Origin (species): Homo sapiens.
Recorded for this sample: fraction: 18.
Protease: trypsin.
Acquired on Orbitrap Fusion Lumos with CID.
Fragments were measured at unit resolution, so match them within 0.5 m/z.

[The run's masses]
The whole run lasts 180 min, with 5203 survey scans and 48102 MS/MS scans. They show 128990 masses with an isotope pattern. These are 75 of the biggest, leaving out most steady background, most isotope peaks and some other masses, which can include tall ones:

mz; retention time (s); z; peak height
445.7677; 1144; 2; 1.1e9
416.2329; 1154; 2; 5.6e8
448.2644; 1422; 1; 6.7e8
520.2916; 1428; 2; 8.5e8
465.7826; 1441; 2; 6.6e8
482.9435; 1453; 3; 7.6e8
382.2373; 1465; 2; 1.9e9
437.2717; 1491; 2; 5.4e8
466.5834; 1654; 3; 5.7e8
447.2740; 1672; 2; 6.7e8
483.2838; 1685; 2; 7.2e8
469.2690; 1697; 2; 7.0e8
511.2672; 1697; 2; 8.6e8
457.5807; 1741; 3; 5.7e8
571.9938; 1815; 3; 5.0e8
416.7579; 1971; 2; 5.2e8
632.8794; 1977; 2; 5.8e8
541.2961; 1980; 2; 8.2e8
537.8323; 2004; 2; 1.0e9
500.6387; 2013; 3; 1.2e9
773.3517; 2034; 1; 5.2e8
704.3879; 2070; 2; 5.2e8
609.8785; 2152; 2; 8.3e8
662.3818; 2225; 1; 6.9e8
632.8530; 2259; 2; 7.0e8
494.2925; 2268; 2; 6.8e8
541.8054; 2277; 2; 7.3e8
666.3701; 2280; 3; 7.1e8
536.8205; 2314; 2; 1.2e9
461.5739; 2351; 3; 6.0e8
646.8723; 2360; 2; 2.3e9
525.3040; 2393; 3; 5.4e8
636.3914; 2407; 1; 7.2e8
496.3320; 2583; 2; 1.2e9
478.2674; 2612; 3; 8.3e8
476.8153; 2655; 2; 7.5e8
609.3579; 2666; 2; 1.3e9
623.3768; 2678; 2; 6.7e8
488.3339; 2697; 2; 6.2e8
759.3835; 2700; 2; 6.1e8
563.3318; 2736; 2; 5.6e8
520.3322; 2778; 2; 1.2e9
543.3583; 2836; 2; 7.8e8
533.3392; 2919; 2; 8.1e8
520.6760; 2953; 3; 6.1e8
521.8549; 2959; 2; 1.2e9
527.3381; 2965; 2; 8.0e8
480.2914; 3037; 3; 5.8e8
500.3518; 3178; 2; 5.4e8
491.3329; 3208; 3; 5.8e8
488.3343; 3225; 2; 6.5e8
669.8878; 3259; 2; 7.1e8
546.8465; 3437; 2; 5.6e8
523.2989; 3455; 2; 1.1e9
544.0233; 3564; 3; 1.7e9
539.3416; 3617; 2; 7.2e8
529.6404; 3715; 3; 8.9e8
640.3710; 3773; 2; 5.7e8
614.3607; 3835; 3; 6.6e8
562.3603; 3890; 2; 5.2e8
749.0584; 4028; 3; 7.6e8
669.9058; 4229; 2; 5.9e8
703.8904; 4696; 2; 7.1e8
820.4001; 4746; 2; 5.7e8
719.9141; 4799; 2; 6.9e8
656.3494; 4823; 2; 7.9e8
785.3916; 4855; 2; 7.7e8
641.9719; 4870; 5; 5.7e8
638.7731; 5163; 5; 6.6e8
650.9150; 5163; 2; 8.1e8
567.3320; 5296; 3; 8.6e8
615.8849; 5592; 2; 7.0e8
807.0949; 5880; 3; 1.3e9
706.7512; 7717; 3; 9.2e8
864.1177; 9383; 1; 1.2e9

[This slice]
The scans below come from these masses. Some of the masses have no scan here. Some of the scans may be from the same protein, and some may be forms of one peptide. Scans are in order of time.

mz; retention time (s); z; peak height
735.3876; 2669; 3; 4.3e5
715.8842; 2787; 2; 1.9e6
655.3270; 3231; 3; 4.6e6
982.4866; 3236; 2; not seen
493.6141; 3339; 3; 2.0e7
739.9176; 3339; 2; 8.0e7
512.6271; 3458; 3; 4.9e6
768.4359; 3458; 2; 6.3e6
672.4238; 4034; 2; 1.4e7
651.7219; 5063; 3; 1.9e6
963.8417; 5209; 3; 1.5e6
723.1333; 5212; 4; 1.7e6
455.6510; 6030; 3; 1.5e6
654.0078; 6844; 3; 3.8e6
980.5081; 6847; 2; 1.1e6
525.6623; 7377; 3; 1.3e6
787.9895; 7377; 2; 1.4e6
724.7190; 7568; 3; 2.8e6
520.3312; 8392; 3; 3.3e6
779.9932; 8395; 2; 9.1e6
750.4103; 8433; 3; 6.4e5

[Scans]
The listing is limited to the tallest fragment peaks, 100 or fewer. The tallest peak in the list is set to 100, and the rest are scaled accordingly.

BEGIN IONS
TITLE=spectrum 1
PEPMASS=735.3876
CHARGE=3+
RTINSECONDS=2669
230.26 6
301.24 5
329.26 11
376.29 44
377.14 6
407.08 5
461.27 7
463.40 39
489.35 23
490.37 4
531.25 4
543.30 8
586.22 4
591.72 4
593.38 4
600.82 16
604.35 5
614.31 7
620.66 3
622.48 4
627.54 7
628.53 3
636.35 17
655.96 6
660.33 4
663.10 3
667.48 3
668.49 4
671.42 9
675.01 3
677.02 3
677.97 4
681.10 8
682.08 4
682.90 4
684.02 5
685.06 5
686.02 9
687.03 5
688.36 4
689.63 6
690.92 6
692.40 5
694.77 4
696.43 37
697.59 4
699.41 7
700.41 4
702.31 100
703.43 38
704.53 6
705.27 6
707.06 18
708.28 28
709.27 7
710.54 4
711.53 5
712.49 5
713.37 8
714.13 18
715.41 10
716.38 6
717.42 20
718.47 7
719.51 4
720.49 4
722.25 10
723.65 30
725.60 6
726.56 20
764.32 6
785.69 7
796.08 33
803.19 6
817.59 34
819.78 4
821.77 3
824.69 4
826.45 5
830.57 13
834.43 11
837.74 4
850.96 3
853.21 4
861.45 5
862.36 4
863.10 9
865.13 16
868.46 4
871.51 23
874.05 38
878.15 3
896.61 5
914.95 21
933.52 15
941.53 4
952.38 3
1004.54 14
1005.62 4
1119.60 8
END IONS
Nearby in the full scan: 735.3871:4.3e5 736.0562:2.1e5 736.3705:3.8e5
Annotation:
y_1 376.29
y_2 463.40
y_3 614.31
y_6^2 600.82
y_7^2 636.35
y_8^2 686.02
b_1 301.24
b_3 531.25
b_6 834.43
b_7 933.52
b_8 1004.54
b_9 1119.60
b_11^2 796.08
b_12^2 871.51
b_13^2 914.95
y_9-H2O^2 726.56
b_5-H2O 717.42
y_1+i 377.14
b_5-H2O+i 718.47
b_8+i 1005.62
Candidate: (+229.16)-ATEGM(+15.99)VVADK(+229.16)NC(+47.98)SK(+229.16)
Certainty: good
From: Proteasome subunit beta type-7 (PSMB7, Q99436)

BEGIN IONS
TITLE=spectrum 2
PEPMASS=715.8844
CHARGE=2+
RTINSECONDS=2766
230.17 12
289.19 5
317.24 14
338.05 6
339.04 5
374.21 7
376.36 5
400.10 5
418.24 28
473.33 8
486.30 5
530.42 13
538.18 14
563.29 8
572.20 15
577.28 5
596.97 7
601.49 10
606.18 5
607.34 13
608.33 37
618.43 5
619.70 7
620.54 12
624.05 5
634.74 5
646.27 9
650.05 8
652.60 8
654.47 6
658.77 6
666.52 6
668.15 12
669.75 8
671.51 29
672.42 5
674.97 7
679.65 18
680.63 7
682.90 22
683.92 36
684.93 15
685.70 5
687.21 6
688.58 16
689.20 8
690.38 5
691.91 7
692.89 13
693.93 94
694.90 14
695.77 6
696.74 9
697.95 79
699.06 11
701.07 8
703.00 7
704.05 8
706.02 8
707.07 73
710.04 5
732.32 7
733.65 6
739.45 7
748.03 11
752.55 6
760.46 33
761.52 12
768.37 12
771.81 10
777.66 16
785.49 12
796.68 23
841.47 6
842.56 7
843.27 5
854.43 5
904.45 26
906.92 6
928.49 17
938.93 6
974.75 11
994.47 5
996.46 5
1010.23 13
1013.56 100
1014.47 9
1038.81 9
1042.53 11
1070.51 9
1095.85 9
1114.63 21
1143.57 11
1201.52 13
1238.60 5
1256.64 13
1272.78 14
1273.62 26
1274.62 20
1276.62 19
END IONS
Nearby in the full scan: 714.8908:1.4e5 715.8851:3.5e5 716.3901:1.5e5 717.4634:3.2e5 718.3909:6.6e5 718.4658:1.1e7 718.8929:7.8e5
Annotation:
y_6 671.51
y_7 785.49
y_9 1013.56
y_10 1114.63
b_1 317.24
b_2 418.24
b_4 646.27
b_5 760.46
b_7 928.49
b_8 1042.53
b_9 1143.57
b_10 1256.64
y_4-NH3 486.30
y_6-NH3 654.47
y_9-NH3 996.46
b_10-H2O 1238.60
a_1 289.19
a_4 618.43
p-H2O^2 707.07
y_6+i 672.42
b_5+i 761.52
y_9+i 1014.47
Candidate: (+229.16)-STPMNPANTIR
Certainty: firm
From: RNA polymerase II elongation factor ELL2 (ELL2, O00472)

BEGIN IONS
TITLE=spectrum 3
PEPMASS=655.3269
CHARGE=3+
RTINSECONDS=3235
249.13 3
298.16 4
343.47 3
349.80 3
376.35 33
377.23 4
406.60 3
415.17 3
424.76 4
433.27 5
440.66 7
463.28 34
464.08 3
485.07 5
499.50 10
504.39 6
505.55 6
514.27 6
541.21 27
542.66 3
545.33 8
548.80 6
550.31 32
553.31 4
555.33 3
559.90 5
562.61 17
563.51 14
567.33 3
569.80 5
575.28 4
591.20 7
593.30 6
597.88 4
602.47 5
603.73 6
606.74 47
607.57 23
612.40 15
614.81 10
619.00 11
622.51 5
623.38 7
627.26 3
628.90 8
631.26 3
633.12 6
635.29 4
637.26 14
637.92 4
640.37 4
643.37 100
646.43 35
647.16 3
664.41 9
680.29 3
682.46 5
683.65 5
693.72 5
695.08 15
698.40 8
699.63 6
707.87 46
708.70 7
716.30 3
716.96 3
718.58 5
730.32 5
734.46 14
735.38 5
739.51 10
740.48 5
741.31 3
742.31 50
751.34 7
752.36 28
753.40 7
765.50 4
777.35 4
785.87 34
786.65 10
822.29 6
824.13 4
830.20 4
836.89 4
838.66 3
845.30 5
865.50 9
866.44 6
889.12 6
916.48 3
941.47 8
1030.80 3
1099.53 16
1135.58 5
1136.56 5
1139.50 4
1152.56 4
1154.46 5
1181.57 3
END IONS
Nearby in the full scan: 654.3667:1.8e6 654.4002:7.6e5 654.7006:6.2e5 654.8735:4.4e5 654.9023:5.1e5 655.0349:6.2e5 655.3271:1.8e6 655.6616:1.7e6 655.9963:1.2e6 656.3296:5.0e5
Annotation:
y_2 463.28
y_3 550.31
y_4 637.26
y_5 752.36
y_6 865.50
y_9^2 569.80
b_3 567.33
b_4 698.40
b_6 941.47
b_8 1099.53
b_9^2 606.74
b_10^2 664.41
b_11^2 707.87
y_5-H2O 734.46
b_4-H2O 680.29
b_8-H2O^2 541.21
b_12-H2O^2 742.31
b_13-H2O^2 785.87
y_1 or a_2 376.35
y_5+i 753.40
y_6+i 866.44
Candidate: (+229.16)-SSYMQDSAIDSSSK(+229.16)
Certainty: firm
From: Tyrosine-protein phosphatase non-receptor type 13 (PTPN13, Q12923)

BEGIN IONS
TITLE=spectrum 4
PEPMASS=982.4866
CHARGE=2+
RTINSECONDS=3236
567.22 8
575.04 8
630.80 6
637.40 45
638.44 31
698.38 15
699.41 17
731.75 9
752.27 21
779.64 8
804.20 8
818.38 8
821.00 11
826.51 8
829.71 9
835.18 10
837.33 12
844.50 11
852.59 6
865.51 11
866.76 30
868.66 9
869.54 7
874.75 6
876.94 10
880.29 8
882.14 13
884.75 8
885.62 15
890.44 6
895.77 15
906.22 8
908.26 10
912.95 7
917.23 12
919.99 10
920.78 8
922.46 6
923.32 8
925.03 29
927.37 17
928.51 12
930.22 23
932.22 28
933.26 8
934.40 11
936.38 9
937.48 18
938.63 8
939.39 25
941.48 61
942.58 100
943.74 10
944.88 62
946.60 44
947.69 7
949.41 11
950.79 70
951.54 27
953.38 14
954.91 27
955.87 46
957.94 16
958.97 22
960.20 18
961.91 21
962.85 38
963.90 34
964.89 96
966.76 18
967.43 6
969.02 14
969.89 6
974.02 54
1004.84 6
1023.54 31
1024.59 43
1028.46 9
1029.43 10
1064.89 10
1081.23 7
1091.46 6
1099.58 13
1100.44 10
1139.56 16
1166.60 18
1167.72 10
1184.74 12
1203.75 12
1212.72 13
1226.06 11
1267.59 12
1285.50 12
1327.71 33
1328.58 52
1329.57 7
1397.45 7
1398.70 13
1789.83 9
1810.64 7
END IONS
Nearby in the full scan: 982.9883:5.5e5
The same neutral mass as scan 3, in a different charge state and at about the same time. Shared peaks include scan 3's b_3, b_4, b_6, b_8, y_4 and y_6.
Annotation:
y_4 637.40
y_6 865.51
y_8 1023.54
y_11^2 699.41
b_3 567.22
b_4 698.38
b_5 826.51
b_6 941.48
b_7 1028.46
b_8 1099.58
b_9 1212.72
b_10 1327.71
b_8+i 1100.44
Candidate: (+229.16)-SSYMQDSAIDSSSK(+229.16)
Certainty: firm
From: Tyrosine-protein phosphatase non-receptor type 13 (PTPN13, Q12923)

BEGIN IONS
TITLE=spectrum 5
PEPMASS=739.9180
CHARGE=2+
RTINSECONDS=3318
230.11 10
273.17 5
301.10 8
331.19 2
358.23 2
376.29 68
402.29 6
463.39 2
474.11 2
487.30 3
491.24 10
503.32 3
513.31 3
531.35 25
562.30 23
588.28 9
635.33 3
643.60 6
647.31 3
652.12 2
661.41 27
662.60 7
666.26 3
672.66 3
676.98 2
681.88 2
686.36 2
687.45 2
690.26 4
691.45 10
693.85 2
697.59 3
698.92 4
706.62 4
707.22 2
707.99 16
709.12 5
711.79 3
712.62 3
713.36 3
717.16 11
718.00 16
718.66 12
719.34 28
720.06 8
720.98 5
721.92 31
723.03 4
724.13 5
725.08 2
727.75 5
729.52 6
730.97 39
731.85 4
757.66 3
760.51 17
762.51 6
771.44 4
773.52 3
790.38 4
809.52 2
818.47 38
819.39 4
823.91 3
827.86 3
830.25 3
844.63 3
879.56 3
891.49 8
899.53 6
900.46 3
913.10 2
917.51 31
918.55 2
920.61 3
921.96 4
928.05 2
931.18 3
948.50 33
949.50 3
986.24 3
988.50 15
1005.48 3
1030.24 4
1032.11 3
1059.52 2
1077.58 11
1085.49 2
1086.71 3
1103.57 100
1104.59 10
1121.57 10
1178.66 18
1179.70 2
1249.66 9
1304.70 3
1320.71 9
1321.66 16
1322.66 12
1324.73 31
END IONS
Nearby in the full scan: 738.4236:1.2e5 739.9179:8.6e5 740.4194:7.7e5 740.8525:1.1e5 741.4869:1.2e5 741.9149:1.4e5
Annotation:
y_1 376.29
y_2 491.24
y_3 562.30
y_4 661.41
y_5 760.51
y_6 891.49
y_7 948.50
y_8 1077.58
y_9 1178.66
b_2 402.29
b_3 531.35
b_4 588.28
b_5 719.34
b_6 818.47
b_7 917.51
b_8 988.50
b_9 1103.57
y_1-H2O 358.23
y_8-H2O 1059.52
b_3-H2O 513.31
b_7-H2O 899.53
b_9-H2O 1085.49
a_1 273.17
a_3 503.32
p-H2O^2 730.97
y_4+i 662.60
b_6+i 819.39
b_7-H2O+i 900.46
b_7+i 918.55
y_7+i 949.50
b_9+i 1104.59
y_9+i 1179.70
Candidate: (+229.16)-ATEGMVVADK(+229.16)
Certainty: firm
From: Proteasome subunit beta type-7 (PSMB7, Q99436)

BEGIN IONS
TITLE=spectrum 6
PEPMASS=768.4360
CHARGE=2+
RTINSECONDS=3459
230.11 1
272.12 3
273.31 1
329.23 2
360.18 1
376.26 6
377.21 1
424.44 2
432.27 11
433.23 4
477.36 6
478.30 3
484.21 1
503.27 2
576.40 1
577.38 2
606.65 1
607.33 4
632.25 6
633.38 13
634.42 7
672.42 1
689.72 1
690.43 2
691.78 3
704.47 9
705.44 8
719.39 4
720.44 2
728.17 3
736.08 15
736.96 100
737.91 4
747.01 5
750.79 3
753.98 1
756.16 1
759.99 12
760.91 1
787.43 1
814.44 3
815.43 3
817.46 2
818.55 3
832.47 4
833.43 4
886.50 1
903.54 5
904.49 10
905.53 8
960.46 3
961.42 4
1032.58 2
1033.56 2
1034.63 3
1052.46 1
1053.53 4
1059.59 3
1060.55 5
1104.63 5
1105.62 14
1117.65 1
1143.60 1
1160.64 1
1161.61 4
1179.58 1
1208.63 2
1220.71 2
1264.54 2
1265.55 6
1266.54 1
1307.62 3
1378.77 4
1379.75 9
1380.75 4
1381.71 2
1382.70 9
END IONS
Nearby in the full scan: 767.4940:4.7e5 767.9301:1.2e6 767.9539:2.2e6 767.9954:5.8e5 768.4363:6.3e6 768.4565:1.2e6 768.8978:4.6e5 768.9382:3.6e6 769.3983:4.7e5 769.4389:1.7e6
Annotation:
y_1 376.26
y_2 477.36
y_3 576.40
y_4 633.38
y_5 704.47
y_7 904.49
y_9 1104.63
b_2 432.27
b_4 632.25
b_5 719.39
b_6 832.47
b_7 903.54
b_8 960.46
b_9 1059.59
b_10 1160.64
b_6-H2O 814.44
y_1+i 377.21
b_2+i 433.23
y_7+i 905.53
Candidate: (+229.16)-SDAESLAGVTK(+229.16)
Certainty: firm
From: Tyrosine-protein phosphatase non-receptor type 13 (PTPN13, Q12923)

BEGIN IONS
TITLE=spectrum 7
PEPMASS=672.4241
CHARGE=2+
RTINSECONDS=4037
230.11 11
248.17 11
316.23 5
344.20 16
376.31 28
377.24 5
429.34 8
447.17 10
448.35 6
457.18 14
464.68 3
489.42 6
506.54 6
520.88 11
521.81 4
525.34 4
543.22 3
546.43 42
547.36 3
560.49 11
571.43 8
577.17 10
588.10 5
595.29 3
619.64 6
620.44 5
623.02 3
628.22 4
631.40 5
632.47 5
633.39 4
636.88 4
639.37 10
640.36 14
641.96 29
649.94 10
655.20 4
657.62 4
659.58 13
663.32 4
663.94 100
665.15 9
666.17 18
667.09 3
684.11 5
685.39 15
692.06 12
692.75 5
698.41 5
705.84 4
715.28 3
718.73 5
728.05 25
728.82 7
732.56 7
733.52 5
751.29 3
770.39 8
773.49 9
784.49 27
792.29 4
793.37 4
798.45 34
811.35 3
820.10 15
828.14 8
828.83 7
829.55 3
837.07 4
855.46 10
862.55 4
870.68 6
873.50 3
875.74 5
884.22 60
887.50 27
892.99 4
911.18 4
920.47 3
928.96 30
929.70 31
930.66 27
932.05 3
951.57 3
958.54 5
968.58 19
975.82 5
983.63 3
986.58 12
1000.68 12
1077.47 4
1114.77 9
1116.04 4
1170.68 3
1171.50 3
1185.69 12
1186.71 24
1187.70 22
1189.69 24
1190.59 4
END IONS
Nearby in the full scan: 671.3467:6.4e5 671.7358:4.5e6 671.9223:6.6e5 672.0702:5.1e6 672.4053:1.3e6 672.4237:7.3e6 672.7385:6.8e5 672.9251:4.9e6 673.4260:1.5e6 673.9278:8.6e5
Annotation:
y_1 376.31
y_2 489.42
y_3 546.43
y_4 659.58
y_5 773.49
y_6 887.50
y_7 1000.68
b_1 344.20
b_2 457.18
b_3 571.43
b_4 685.39
b_5 798.45
b_6 855.46
b_7 968.58
y_7-NH3 983.63
b_7-NH3 951.57
a_1 316.23
a_2 429.34
y_1+i 377.24
y_3+i 547.36
Candidate: (+229.16)-NINNIGIK(+229.16)
Certainty: firm
From: Spartin (SPART, Q8N0X7)

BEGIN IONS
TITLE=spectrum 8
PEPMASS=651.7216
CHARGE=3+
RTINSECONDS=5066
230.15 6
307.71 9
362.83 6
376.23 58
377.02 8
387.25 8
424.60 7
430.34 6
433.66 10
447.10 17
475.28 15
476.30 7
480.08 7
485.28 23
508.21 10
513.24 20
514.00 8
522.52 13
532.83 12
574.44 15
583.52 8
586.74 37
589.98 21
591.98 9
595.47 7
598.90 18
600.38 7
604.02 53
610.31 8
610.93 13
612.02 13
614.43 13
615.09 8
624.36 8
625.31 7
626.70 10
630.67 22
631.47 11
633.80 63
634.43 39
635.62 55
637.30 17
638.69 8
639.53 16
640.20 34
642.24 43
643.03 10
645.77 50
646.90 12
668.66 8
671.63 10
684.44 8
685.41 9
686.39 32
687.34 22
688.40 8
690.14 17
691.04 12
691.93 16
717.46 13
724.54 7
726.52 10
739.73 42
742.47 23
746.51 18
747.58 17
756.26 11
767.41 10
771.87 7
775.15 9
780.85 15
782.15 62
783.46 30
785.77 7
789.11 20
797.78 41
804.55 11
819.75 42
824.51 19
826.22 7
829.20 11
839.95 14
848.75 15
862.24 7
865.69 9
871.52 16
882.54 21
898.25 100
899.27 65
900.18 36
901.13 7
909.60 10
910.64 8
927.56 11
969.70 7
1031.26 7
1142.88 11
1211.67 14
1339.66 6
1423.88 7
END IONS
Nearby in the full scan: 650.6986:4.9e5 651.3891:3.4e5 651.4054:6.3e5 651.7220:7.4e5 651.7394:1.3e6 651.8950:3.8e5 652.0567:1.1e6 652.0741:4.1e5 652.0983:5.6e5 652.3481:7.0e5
Annotation:
y_1 376.23
y_3^2 307.71
y_4 685.41
y_5 742.47
y_6 871.52
y_11^2 671.63
y_13^2 756.26
b_5 726.52
b_6 783.46
b_7 882.54
b_8 969.70
b_10 1211.67
b_12 1339.66
y_5-H2O 724.54
b_9-H2O^2 532.83
b_8^2 or a_3 485.28
y_2 or b_3 513.24
y_3 or y_10^2 614.43
p-H2O^3 645.77
Candidate: (+229.16)-VLAVNGVSLEGATHK(+229.16)
Certainty: firm
From: Tyrosine-protein phosphatase non-receptor type 13 (PTPN13, Q12923)

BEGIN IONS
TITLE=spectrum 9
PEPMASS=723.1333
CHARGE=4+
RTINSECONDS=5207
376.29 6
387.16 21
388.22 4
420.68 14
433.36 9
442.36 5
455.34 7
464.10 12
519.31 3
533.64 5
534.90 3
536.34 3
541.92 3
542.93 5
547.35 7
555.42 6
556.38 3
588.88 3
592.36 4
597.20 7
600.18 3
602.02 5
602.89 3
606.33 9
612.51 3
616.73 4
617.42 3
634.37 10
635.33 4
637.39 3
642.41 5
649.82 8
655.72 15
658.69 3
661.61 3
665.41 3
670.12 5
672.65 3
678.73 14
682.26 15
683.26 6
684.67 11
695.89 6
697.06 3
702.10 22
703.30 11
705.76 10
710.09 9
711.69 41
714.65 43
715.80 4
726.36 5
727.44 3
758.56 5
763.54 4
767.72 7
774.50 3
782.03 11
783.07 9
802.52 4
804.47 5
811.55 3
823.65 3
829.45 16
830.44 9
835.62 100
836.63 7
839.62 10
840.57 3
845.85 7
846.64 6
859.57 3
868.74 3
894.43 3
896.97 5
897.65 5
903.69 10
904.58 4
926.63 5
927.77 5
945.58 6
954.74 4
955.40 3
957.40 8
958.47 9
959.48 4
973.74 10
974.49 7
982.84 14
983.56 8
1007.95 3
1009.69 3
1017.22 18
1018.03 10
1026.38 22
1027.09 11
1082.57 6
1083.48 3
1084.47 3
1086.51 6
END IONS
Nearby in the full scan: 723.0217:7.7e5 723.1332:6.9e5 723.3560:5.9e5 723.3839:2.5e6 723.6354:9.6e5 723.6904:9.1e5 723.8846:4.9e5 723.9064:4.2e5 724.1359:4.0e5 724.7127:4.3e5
Annotation:
y_3 387.16
y_11^2 782.03
y_13^2 903.69
y_15^2 982.84
y_16^2 1026.38
y_16^3 684.67
b_2 442.36
b_3 555.42
b_4 612.51
b_6 839.62
b_7 926.63
b_8 983.56
y_16-H2O^2 1017.22
b_12-H2O^2 711.69
b_14-H2O^2 835.62
y_3+i 388.22
b_6+i 840.57
Candidate: (+229.16)-LVLGNLSGTDQLSC(+57.02)NSEQK(+229.16)PDR
Certainty: firm
From: Tyrosine-protein phosphatase non-receptor type 13 (PTPN13, Q12923)

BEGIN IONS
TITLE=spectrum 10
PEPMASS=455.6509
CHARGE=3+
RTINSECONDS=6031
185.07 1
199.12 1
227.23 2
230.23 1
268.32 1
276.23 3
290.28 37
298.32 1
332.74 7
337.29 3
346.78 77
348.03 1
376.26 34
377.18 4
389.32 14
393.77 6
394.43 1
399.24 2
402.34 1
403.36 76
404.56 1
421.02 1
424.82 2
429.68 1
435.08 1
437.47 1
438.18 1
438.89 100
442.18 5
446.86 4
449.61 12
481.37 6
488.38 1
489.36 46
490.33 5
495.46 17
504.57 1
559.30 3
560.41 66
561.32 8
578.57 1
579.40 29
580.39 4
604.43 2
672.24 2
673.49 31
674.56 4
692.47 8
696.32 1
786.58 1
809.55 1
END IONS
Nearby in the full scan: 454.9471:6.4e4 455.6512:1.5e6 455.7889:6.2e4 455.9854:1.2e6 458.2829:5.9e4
Annotation:
y_1 376.26
y_2 489.36
y_3 560.41
y_4 673.49
y_4^2 337.29
y_5^2 393.77
b_2 442.18
b_3 579.40
b_3^2 290.28
b_4 692.47
b_4^2 346.78
b_5^2 403.36
b_6^2 438.89
b_7^2 495.46
p-H2O^3 449.61
y_1+i 377.18
y_2+i 490.33
y_3+i 561.32
b_3+i 580.39
y_4+i 674.56
Candidate: (+229.16)-VIHLLALK(+229.16)
Certainty: firm
From: RNA polymerase II elongation factor ELL2 (ELL2, O00472)

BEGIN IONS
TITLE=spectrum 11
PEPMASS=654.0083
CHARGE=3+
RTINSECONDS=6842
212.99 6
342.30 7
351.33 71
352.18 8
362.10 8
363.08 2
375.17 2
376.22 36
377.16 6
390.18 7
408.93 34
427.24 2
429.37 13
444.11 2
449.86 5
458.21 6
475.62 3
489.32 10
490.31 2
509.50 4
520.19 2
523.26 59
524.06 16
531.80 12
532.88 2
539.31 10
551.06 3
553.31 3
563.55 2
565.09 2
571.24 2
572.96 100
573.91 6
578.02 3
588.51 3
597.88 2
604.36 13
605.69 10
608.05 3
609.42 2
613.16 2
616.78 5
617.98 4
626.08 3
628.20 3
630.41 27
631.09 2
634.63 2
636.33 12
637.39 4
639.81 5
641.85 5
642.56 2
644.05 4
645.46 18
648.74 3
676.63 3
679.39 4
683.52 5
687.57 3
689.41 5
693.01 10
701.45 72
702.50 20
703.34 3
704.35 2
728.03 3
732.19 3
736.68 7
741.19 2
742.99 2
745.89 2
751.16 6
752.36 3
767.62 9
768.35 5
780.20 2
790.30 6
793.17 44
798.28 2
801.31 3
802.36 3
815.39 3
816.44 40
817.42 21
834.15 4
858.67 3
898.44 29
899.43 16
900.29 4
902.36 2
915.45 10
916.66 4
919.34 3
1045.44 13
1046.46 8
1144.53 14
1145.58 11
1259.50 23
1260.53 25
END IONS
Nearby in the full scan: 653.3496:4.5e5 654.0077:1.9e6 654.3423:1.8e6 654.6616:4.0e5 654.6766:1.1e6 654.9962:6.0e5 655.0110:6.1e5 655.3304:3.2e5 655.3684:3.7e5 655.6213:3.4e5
Annotation:
y_1 376.22
y_2 489.32
y_3 604.36
y_4 701.45
y_4^2 351.33
y_5 816.44
y_5^2 408.93
y_6 915.45
y_6^2 458.21
y_7^2 531.80
y_8^2 605.69
b_6 1045.44
b_6^2 523.26
b_7 1144.53
b_7^2 572.96
b_8 1259.50
b_8^2 630.41
b_11^2 793.17
b_3-NH3 571.24
b_5 or y_6-NH3 898.44
y_1+i 377.16
y_2+i 490.31
y_4+i 702.50
y_5+i 817.42
b_6+i 1046.46
b_7+i 1145.58
Candidate: (+229.16)-DNEYFFVDPDLK(+229.16)
Certainty: firm
From: Tyrosine-protein phosphatase non-receptor type 13 (PTPN13, Q12923)

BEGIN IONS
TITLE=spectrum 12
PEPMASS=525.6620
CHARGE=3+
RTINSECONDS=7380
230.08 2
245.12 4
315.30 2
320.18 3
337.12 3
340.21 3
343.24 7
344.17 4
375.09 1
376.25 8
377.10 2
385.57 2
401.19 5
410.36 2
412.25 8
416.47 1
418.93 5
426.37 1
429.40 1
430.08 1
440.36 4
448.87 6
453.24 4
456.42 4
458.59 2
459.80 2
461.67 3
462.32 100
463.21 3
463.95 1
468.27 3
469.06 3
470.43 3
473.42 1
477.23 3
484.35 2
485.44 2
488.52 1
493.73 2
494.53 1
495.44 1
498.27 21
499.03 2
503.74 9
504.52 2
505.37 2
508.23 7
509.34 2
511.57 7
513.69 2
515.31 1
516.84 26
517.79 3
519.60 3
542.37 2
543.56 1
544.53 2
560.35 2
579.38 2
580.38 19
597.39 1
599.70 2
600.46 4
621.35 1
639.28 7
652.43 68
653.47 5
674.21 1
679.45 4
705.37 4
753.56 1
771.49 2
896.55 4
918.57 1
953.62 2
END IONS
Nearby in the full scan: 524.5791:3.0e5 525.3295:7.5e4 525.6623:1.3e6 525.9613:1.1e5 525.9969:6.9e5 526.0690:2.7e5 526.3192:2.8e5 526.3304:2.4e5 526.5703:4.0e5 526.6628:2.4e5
Annotation:
y_1 376.25
y_3 580.38
y_4 679.45
y_4^2 340.21
y_6^2 462.32
y_8^2 560.35
b_1 343.24
b_2 456.42
b_4 652.43
b_6 896.55
b_6^2 448.87
b_7^2 498.27
b_9^2 600.46
a_1 315.30
y_1+i 377.10
b_4+i 653.47
Candidate: (+229.16)-LIPVPM(+15.99)VGFK(+229.16)
Certainty: firm
From: Nucleoporin p54 (NUP54, Q7Z3B4)

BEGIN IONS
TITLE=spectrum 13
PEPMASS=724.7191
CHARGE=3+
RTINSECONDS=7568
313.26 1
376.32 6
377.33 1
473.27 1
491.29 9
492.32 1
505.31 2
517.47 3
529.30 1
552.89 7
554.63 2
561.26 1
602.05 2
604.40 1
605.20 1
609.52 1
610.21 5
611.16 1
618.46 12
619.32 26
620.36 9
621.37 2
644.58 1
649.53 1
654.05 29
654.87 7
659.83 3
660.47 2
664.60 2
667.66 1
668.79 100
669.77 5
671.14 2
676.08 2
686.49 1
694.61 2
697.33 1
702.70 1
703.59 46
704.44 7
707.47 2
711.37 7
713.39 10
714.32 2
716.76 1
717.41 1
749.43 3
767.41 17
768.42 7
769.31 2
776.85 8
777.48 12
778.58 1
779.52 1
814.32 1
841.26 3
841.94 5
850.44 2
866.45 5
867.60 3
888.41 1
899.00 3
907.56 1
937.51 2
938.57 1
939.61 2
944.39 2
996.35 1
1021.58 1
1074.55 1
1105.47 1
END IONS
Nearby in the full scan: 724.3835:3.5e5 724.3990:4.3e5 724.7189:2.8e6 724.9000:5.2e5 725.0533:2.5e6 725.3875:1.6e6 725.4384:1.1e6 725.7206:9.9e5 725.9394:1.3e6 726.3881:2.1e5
Annotation:
y_1 376.32
y_2 491.29
y_3 620.36
y_4 767.41
y_5 866.45
b_9^2 517.47
b_10^2 552.89
b_13^2 703.59
b_14^2 776.85
b_16^2 899.00
y_4-H2O 749.43
b_11^2 or b_4 618.46
b_12^2 or y_10-NH3^2 654.05
y_1+i 377.33
y_2+i 492.32
y_3+i 621.37
y_4+i 768.42
y_5+i 867.60
Candidate: (+229.16)-VTMGSGSLAAMAVFEDK(+229.16)
Certainty: firm
From: Proteasome subunit beta type-7 (PSMB7, Q99436)

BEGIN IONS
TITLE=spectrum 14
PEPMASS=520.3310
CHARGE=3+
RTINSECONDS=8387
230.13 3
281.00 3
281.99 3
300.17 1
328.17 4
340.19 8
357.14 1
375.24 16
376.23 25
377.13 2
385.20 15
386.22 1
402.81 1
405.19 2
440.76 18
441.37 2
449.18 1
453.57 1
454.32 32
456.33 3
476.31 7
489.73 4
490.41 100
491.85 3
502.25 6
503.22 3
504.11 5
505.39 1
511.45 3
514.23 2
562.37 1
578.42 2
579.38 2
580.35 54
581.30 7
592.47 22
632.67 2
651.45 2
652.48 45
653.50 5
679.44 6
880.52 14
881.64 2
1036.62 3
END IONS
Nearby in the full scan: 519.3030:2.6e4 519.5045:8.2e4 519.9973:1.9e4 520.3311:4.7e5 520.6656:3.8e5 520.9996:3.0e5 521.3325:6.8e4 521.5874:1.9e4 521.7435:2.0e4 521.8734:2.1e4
Compared with scan 12, the neutral mass is about 15.99 Da lighter. Recurring here: that scan's b_2, b_4, y_1, y_3, y_4 and y_4^2. Moved by the same mass, divided by the ion's charge: that scan's b_6 to 880.52, b_6^2 to 440.76, b_7^2 to 490.41, b_9^2 to 592.47, y_6^2 to 454.32.
Annotation:
y_1 376.23
y_3 580.35
y_4 679.44
y_4^2 340.19
y_6^2 454.32
b_2 456.33
b_4 652.48
b_5^2 375.24
b_6 880.52
b_6^2 440.76
b_7^2 490.41
b_8 1036.62
b_9^2 592.47
y_1+i 377.13
y_3+i 581.30
b_4+i 653.50
b_6+i 881.64
Candidate: (+229.16)-LIPVPMVGFK(+229.16)
Certainty: firm
From: Nucleoporin p54 (NUP54, Q7Z3B4)

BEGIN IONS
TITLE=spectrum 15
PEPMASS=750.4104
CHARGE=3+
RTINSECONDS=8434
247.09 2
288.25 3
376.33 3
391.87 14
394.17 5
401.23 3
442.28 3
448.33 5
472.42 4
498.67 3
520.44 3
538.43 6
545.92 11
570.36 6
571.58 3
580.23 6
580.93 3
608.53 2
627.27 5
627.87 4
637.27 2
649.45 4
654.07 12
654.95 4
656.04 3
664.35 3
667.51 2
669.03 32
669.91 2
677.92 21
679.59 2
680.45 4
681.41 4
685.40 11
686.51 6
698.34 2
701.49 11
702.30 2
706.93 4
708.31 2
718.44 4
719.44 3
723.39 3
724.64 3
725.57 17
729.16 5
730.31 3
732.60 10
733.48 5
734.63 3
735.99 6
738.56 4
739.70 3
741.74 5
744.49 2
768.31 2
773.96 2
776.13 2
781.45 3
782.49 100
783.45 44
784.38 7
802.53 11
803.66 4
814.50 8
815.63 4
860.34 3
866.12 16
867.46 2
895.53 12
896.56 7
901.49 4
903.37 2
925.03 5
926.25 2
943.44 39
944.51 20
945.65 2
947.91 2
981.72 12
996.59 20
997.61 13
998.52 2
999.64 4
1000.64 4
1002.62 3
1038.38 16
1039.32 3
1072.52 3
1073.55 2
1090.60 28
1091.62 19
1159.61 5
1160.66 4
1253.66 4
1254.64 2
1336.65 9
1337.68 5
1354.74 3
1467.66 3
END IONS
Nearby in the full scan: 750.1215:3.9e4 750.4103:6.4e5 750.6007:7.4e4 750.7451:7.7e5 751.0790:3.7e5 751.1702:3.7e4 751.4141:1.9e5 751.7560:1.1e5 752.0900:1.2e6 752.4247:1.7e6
Annotation:
y_2 288.25
y_3 401.23
y_4 538.43
y_6 782.49
y_6^2 391.87
y_7 895.53
y_8 996.59
y_9 1159.61
y_10^2 654.07
y_11^2 718.44
b_2 442.28
b_3 570.36
b_5 814.50
b_6 943.44
b_7 1090.60
b_7^2 545.92
b_8 1253.66
b_8^2 627.27
b_9 1354.74
b_9^2 677.92
b_10 1467.66
b_13^2 925.03
b_14^2 981.72
b_15^2 1038.38
b_7-H2O 1072.52
b_9-H2O 1336.65
b_9-H2O^2 669.03
b_10-H2O^2 725.57
y_5 or b_4 685.40
y_6+i 783.45
b_5+i 815.63
y_7+i 896.56
b_6+i 944.51
y_8+i 997.61
b_7+i 1091.62
y_9+i 1160.66
b_8+i 1254.64
Candidate: (+229.16)-VIQDEEFYTLPFHLIR
Certainty: firm
From: Kelch-like protein 11 (KLHL11, Q9NVR0)

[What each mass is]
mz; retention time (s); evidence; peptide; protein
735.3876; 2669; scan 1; (+229.16)-ATEGM(+15.99)VVADK(+229.16)NC(+47.98)SK(+229.16); PSMB7
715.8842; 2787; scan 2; (+229.16)-STPMNPANTIR; ELL2
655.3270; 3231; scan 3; (+229.16)-SSYMQDSAIDSSSK(+229.16); PTPN13
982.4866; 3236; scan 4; (+229.16)-SSYMQDSAIDSSSK(+229.16); PTPN13
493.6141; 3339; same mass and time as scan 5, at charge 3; (+229.16)-ATEGMVVADK(+229.16); PSMB7
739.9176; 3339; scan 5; (+229.16)-ATEGMVVADK(+229.16); PSMB7
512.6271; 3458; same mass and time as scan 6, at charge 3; (+229.16)-SDAESLAGVTK(+229.16); PTPN13
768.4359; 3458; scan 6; (+229.16)-SDAESLAGVTK(+229.16); PTPN13
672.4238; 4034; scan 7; (+229.16)-NINNIGIK(+229.16); SPART
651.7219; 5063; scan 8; (+229.16)-VLAVNGVSLEGATHK(+229.16); PTPN13
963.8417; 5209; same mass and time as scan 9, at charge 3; (+229.16)-LVLGNLSGTDQLSC(+57.02)NSEQK(+229.16)PDR; PTPN13
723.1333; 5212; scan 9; (+229.16)-LVLGNLSGTDQLSC(+57.02)NSEQK(+229.16)PDR; PTPN13
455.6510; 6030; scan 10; (+229.16)-VIHLLALK(+229.16); ELL2
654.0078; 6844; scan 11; (+229.16)-DNEYFFVDPDLK(+229.16); PTPN13
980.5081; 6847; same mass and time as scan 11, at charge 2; (+229.16)-DNEYFFVDPDLK(+229.16); PTPN13
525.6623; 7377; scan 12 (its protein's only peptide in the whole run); (+229.16)-LIPVPM(+15.99)VGFK(+229.16); NUP54 (rests on one peptide)
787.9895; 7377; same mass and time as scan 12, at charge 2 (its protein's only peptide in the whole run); (+229.16)-LIPVPM(+15.99)VGFK(+229.16); NUP54 (rests on one peptide)
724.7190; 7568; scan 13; (+229.16)-VTMGSGSLAAMAVFEDK(+229.16); PSMB7
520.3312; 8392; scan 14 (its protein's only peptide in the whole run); (+229.16)-LIPVPMVGFK(+229.16); NUP54 (rests on one peptide)
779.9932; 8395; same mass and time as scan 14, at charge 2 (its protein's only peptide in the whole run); (+229.16)-LIPVPMVGFK(+229.16); NUP54 (rests on one peptide)
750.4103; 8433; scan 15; (+229.16)-VIQDEEFYTLPFHLIR; KLHL11

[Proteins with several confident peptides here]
- Scans 1, 5 and 13: 3 peptides of Proteasome subunit beta type-7 (PSMB7, Q99436). These scans cover residues 63-76 and 168-184 of its 277 residues.
- Scans 2 and 10: 2 peptides of RNA polymerase II elongation factor ELL2 (ELL2, O00472). These scans cover residues 183-193 and 210-217 of its 640 residues.
- Scans 3, 4, 6, 8, 9 and 11: 5 peptides of Tyrosine-protein phosphatase non-receptor type 13 (PTPN13, Q12923). These scans cover residues 175-196, 620-631, 1010-1020, 1203-1216 and 1418-1432 of its 2485 residues.